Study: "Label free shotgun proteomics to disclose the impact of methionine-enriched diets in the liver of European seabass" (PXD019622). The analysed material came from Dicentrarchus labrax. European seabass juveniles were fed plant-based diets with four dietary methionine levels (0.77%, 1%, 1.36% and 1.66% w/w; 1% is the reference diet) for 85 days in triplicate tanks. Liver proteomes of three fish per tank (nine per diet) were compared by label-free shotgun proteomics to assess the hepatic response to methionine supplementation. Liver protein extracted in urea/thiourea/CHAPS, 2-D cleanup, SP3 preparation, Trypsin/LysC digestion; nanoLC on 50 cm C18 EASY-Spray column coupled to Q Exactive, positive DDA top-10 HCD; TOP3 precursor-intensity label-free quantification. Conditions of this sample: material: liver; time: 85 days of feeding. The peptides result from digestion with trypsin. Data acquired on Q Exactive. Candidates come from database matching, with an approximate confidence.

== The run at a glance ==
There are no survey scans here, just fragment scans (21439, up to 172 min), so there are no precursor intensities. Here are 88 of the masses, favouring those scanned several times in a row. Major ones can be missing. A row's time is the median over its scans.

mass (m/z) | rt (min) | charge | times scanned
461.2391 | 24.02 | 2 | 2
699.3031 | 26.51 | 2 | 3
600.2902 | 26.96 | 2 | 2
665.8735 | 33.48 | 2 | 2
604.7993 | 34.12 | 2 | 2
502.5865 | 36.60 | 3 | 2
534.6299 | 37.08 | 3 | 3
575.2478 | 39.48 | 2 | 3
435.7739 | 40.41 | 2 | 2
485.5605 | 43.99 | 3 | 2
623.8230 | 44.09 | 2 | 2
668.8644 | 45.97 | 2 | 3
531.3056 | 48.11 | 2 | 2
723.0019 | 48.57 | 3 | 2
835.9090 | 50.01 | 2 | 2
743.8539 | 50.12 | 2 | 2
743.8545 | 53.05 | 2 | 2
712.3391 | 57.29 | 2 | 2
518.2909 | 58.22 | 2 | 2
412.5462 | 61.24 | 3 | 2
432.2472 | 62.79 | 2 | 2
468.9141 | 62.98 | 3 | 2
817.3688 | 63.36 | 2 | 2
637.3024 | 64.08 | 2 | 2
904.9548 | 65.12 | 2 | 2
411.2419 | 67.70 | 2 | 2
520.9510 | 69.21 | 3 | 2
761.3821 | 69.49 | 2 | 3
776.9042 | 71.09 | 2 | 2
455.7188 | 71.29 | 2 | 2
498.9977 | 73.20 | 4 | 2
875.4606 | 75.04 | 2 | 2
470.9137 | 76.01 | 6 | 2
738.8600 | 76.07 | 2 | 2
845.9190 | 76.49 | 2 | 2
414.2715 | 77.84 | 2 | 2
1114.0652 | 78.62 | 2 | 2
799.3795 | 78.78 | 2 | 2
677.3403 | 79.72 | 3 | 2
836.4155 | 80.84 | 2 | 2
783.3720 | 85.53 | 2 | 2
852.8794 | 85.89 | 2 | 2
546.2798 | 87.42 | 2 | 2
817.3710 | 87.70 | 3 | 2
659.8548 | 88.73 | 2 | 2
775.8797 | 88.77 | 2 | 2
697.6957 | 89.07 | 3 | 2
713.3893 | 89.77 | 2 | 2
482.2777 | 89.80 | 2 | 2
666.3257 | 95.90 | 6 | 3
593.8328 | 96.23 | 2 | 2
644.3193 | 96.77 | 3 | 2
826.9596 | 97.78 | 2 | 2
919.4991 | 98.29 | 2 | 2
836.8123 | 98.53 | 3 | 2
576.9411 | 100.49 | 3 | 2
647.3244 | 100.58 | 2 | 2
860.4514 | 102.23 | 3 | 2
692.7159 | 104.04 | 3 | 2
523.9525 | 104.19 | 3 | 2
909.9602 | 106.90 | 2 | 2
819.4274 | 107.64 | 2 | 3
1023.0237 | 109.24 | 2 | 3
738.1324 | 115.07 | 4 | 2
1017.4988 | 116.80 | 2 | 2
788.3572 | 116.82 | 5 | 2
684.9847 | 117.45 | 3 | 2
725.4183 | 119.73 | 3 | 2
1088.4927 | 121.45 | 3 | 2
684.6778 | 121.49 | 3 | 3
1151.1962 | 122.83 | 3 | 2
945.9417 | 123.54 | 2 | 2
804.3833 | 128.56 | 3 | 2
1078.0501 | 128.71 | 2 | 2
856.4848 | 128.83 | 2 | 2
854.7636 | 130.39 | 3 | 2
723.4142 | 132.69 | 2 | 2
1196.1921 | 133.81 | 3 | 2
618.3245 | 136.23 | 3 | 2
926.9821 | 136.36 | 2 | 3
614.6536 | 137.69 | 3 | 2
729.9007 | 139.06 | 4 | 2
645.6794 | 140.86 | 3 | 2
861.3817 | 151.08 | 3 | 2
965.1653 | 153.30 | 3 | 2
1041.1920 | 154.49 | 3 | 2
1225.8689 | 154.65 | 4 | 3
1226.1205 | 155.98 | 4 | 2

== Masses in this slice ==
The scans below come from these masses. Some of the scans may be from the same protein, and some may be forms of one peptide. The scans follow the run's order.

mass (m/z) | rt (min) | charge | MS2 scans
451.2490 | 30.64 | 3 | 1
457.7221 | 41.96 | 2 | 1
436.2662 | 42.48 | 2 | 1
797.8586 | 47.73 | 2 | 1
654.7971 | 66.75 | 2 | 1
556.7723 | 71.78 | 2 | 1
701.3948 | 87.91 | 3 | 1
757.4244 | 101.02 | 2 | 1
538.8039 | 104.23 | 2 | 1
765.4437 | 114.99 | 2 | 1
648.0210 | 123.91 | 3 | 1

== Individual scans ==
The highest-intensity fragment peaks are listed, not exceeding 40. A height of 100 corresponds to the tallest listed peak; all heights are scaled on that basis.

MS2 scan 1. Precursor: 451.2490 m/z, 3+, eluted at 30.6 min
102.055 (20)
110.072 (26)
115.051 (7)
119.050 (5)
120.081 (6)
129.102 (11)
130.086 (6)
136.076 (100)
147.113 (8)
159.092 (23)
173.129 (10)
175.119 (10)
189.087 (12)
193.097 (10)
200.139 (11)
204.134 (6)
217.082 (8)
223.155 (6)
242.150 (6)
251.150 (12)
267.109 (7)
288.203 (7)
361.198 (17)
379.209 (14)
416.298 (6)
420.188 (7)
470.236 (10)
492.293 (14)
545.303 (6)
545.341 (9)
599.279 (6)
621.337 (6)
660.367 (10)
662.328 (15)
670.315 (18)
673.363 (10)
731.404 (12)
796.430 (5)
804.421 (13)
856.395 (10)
Ion assignments:
147.113  y1 +K
416.298  y3 +LR
545.341  y4 +E
660.367  y5 +D
731.404  y6 +A
251.150  b2 +HL
379.209  b3 +Q
492.293  b4 +L
621.337  b5 +E
129.102  y1-H2O
130.086  y1-NH3
200.139  y3-NH3++
361.198  b3-H2O
223.155  a2
102.055  immonium E
110.072  immonium H
Putative IDs:
#1 HLQLEADELRK (almost certain, 99%)
From: Leucine rich repeat containing 47 (lrrc47, A0A8C4E8M6)
Likely co-fragmented peptide: GGYSEWAEHEGK (3+), giving b2 115.051, y2 204.134, y4 470.236, y5 599.279, y6 670.315, y7 856.395

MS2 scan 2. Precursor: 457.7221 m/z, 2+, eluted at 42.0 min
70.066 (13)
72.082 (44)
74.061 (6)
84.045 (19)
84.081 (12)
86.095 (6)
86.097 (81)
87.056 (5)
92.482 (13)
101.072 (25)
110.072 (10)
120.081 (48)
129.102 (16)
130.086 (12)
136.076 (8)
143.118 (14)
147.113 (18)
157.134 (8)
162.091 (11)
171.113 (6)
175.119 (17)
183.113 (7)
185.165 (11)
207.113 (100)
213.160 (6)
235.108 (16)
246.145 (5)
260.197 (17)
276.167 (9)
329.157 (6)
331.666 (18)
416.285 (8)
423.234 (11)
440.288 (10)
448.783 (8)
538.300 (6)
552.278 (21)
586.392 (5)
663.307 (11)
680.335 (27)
Ion assignments:
175.119  y1 +R
276.167  y2 +T
423.234  y3 +F
552.278  y4 +E
680.335  y5 +Q
235.108  b2 +SF
663.307  y5-NH3
331.666  y5-H2O++
207.113  a2
74.061  immonium T
84.045  immonium E-H2O
101.072  immonium Q
120.081  immonium F
Putative IDs:
#1 SFQEFTR (almost certain, 99%)
From: acetyl-CoA carboxylase (acaca, A0A8C4HG19)

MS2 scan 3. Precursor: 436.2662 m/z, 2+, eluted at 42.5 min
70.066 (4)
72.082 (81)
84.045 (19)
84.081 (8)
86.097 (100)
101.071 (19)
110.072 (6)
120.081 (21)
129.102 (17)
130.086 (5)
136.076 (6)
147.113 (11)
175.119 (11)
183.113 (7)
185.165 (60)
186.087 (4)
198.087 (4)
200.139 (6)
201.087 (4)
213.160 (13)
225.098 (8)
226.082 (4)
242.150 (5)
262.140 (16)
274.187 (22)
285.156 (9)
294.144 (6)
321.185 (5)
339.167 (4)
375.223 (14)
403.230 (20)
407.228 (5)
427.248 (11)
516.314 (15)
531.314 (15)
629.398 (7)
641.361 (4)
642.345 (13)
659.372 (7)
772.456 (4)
Ion assignments:
147.113  y1 +K
262.140  y2 +D
375.223  y3 +L
531.314  y5 +GV
659.372  y6 +Q
772.456  y7 +L
213.160  b2 +VL
129.102  y1-H2O
130.086  y1-NH3
641.361  y6-H2O
642.345  y6-NH3
321.185  y6-H2O++
185.165  a2
186.087  internal-QG
242.150  internal-LQ
285.156  internal-QGV
72.082  immonium V
84.045  immonium Q-NH3
84.081  immonium K-NH3
86.097  immonium L/I
101.071  immonium Q
Putative IDs:
#1 VLQGVLDK (almost certain, 99%)
From: Fibrinogen beta chain (fgb, A0A8C4DSN1)

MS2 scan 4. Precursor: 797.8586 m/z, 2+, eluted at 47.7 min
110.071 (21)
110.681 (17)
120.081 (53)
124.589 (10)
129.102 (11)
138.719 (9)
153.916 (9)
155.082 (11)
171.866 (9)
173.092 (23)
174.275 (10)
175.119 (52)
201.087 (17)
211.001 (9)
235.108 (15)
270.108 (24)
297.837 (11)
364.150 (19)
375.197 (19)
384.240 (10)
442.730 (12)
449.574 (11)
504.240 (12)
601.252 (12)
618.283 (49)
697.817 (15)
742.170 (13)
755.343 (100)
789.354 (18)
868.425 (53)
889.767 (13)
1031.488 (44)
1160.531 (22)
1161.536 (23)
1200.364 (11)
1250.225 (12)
Ion assignments:
175.119  y1 +R
375.197  y3 +AE
504.240  y4 +E
618.283  y5 +N
755.343  y6 +H
868.425  y7 +L
1031.488  y8 +Y
1160.531  y9 +E
697.817  y11++ +SF
201.087  b2 +EA
601.252  y5-NH3
270.108  b3-H2O
173.092  a2
235.108  internal-SF
364.150  internal-SFE
110.071  immonium H
120.081  immonium F
1161.536  y9 iso1
Putative IDs:
#1 EASFEYLHNEAER (almost certain, 99%)
From: acetyl-CoA carboxylase (acaca, A0A8C4HG19)

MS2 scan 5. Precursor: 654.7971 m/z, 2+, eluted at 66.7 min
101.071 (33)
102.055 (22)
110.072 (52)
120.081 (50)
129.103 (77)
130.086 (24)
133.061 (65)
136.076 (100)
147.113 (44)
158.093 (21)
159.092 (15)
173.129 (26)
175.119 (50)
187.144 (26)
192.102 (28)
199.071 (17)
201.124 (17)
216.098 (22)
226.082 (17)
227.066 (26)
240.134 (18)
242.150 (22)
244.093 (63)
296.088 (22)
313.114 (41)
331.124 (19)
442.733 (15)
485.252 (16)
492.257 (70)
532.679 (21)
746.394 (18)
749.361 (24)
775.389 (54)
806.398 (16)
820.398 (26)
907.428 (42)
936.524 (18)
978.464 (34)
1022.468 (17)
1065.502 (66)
Ion assignments:
175.119  y1 +R
485.252  y3 +YF
749.361  y5 +TY
820.398  y6 +A
907.428  y7 +S
978.464  y8 +A
1065.502  y9 +S
244.093  b2 +DQ
331.124  b3 +S
158.093  y1-NH3
226.082  b2-H2O
227.066  b2-NH3
313.114  b3-H2O
216.098  a2
101.071  immonium Q
120.081  immonium F
136.076  immonium Y
Putative IDs:
#1 DQSASATYYFR (almost certain, 99%)
From: Platelet-activating factor acetylhydrolase (pla2g7, A0A8C4NKF1)

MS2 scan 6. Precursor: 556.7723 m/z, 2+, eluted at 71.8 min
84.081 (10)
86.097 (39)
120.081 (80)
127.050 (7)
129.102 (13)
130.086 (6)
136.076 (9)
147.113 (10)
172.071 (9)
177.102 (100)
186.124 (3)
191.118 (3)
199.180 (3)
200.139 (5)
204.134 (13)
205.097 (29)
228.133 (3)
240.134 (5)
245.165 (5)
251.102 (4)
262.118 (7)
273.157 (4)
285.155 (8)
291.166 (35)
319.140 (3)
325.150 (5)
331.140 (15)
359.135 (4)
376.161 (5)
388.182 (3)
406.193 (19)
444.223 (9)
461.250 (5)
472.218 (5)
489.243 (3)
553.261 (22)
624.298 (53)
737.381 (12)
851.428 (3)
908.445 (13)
Ion assignments:
147.113  y1 +K
204.134  y2 +G
291.166  y3 +S
406.193  y4 +D
553.261  y5 +F
624.298  y6 +A
737.381  y7 +I
851.428  y8 +N
908.445  y9 +G
205.097  b2 +GF
262.118  b3 +G
376.161  b4 +N
489.243  b5 +I
129.102  y1-H2O
130.086  y1-NH3
186.124  y2-H2O
273.157  y3-H2O
388.182  y4-H2O
359.135  b4-NH3
472.218  b5-NH3
177.102  a2
461.250  a5
172.071  internal-GN
200.139  internal-NI-CO
228.133  internal-NI
285.155  internal-GNI
319.140  internal-FGN
84.081  immonium K-NH3
86.097  immonium L/I
120.081  immonium F
Putative IDs:
#1 GFGNIAFDSGK (almost certain, 99%)
From: Fibrinogen beta chain (fgb, A0A8C4DSN1)

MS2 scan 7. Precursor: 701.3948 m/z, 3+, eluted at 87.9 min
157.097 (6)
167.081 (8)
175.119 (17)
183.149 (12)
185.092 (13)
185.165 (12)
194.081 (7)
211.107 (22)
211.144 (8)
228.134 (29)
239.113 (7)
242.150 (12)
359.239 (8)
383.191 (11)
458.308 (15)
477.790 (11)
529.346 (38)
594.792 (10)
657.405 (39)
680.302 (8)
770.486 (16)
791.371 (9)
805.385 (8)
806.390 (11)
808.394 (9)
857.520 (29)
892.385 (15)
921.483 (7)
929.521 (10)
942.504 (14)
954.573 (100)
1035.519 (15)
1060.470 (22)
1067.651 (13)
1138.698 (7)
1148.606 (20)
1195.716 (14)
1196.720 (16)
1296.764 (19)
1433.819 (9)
Ion assignments:
175.119  y1 +R
359.239  y3 +AL
458.308  y4 +V
529.346  y5 +A
657.405  y6 +Q
770.486  y7 +I
857.520  y8 +S
954.573  y9 +P
477.790  y9++
1067.651  y10 +L
1138.698  y11 +A
1195.716  y12 +G
1296.764  y13 +T
1433.819  y14 +H
228.134  b2 +VQ
1035.519  b10
1148.606  b11 +L
929.521  y18-NH3++
211.107  b2-NH3
157.097  internal-PS-CO
167.081  internal-PS-H2O
183.149  internal-LP-CO
185.092  internal-PS
211.144  internal-LP
239.113  internal-HT
242.150  internal-IQ
1196.720  y12 iso1
Putative IDs:
#1 VQQAELHTGALPSIQAVALR (almost certain, 99%)
From: acetyl-CoA carboxylase (acaca, A0A8C4HG19)

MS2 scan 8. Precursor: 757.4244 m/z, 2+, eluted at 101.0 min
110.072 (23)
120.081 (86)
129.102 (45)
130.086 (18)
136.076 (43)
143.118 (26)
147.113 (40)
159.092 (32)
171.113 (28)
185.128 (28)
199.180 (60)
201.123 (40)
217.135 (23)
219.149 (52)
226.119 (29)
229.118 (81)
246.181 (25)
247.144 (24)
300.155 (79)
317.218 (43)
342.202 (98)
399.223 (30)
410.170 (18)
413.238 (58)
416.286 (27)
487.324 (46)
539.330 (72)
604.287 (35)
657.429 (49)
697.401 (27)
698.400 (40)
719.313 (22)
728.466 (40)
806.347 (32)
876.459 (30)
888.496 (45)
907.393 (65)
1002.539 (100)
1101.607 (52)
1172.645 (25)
Ion assignments:
147.113  y1 +K
246.181  y2 +V
317.218  y3 +A
416.286  y4 +V
487.324  y5 +A
657.429  y7 +GI
728.466  y8 +A
888.496  y9 +C[Carbamidomethyl]
1002.539  y10 +N
1101.607  y11 +V
1172.645  y12 +A
229.118  b2 +LD
342.202  b3 +L
413.238  b4 +A
129.102  y1-H2O
130.086  y1-NH3
201.123  a2
143.118  internal-AV-CO
171.113  internal-AV
185.128  internal-LA
300.155  internal-DLA
399.223  internal-DLAV
Putative IDs:
#1 LDLAVNC[Carbamidomethyl]AGIAVAVK (almost certain, 99%)
From: 3-hydroxyacyl-CoA dehydrogenase type-2 (A0A8P4GI44)

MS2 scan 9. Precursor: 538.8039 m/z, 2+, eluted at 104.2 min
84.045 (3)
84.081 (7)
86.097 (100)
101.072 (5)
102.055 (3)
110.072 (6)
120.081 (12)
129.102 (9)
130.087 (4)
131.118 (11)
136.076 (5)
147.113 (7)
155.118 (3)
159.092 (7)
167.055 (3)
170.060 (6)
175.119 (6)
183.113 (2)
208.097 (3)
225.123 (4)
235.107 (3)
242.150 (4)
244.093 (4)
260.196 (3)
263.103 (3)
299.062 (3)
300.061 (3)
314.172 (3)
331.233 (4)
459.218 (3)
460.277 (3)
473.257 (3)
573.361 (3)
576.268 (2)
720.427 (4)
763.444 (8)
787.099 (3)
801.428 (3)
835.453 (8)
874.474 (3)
Ion assignments:
147.113  y1 +K
260.196  y2 +L
331.233  y3 +A
460.277  y4 +E
573.361  y5 +L
720.427  y6 +F
835.453  y7 +D
242.150  b2 +IQ
129.102  y1-H2O
130.087  y1-NH3
473.257  y8-H2O++
225.123  b2-NH3
235.107  internal-DF-CO
244.093  internal-QD
263.103  internal-DF
314.172  internal-LEA
84.045  immonium E-H2O
84.081  immonium K-NH3
86.097  immonium L/I
101.072  immonium Q
102.055  immonium E
120.081  immonium F
Putative IDs:
#1 IQDFLEALK (almost certain, 99%)
From: Alkyl transferase (dhdds, A0A8C4GGG9)

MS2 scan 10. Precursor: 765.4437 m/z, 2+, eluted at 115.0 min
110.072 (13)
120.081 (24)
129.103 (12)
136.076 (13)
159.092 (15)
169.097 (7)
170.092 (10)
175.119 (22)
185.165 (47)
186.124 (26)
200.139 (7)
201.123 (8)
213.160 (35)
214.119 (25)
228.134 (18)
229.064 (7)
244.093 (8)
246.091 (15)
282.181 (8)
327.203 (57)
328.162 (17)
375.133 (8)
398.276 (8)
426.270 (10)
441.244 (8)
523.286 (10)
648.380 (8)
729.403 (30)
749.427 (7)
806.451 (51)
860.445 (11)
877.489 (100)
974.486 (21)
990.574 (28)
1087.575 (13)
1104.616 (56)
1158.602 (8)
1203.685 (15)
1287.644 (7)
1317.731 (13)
Ion assignments:
175.119  y1 +R
648.380  y5
749.427  y6 +T
806.451  y7 +G
877.489  y8 +A
990.574  y9 +I
1104.616  y10 +N
1203.685  y11 +V
1317.731  y12 +N
213.160  b2 +VI
327.203  b3 +N
426.270  b4 +V
523.286  b5-NH3
185.165  a2
398.276  a4
186.124  internal-NV-CO
200.139  internal-IN-CO
214.119  internal-NV
228.134  internal-IN
328.162  internal-NVN
441.244  internal-INVN
120.081  immonium F
Putative IDs:
#1 VINVNIAGTFNVIR (almost certain, 99%)
From: 3-hydroxyacyl-CoA dehydrogenase type-2 (A0A8P4GI44)

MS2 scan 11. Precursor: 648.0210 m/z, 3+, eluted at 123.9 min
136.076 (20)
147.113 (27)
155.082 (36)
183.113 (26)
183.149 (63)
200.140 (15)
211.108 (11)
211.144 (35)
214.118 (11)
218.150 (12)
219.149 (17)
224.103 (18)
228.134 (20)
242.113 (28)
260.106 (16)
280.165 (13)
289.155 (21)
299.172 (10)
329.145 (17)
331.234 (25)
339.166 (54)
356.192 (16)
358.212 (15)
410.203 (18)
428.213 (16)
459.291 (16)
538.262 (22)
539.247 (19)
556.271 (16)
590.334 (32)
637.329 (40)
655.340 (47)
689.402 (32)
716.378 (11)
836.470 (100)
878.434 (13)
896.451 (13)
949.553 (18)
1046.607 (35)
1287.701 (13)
Ion assignments:
147.113  y1 +K
218.150  y2 +A
331.234  y3 +L
459.291  y4 +Q
590.334  y5 +M
689.402  y6 +V
836.470  y7 +F
949.553  y8 +I
1046.607  y9 +P
228.134  b2 +QV
356.192  b3 +Q
556.271  b5 +AE
655.340  b6 +V
896.451  b9 +PGS
211.108  b2-NH3
339.166  b3-NH3
410.203  b4-NH3
538.262  b5-H2O
539.247  b5-NH3
637.329  b6-H2O
878.434  b9-H2O
200.140  a2
155.082  internal-PG
183.149  internal-PI-CO
211.144  internal-PI
224.103  internal-PGS-H2O
242.113  internal-PGS
260.106  internal-MQ
299.172  internal-VQA
329.145  internal-QAE
358.212  internal-PIF
428.213  internal-VQAE
716.378  internal-PIFVMQ
Putative IDs:
#1 QVQAEVPGSPIFVMQLAK (almost certain, 99%)
From: acetyl-CoA carboxylase (acaca, A0A8C4HG19)

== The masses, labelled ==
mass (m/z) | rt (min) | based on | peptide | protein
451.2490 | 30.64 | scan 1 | HLQLEADELRK | lrrc47
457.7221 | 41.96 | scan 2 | SFQEFTR | acaca
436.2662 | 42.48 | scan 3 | VLQGVLDK | fgb
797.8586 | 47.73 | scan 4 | EASFEYLHNEAER | acaca
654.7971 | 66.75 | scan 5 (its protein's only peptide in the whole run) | DQSASATYYFR | pla2g7 (rests on one peptide)
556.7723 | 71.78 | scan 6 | GFGNIAFDSGK | fgb
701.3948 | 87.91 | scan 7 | VQQAELHTGALPSIQAVALR | acaca
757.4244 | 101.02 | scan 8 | LDLAVNC[Carbamidomethyl]AGIAVAVK | 3-hydroxyacyl-CoA dehydrogenase type-2 (A0A8P4GI44)
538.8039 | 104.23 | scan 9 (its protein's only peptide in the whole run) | IQDFLEALK | dhdds (rests on one peptide)
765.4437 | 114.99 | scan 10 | VINVNIAGTFNVIR | 3-hydroxyacyl-CoA dehydrogenase type-2 (A0A8P4GI44)
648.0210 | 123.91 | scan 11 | QVQAEVPGSPIFVMQLAK | acaca

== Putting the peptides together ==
- Scans 2, 4, 7 and 11: 4 peptides of acetyl-CoA carboxylase (acaca, A0A8C4HG19). These scans cover residues 374-391, 864-883, 1329-1335 and 1511-1523 of its 2429 residues.
- Scans 3 and 6: 2 peptides of Fibrinogen beta chain (fgb, A0A8C4DSN1). These scans cover residues 200-207 and 305-315 of its 493 residues.
- Scans 8 and 10: 2 peptides of 3-hydroxyacyl-CoA dehydrogenase type-2 (A0A8P4GI44). These scans cover residues 103-117 and 135-148 of its 279 residues.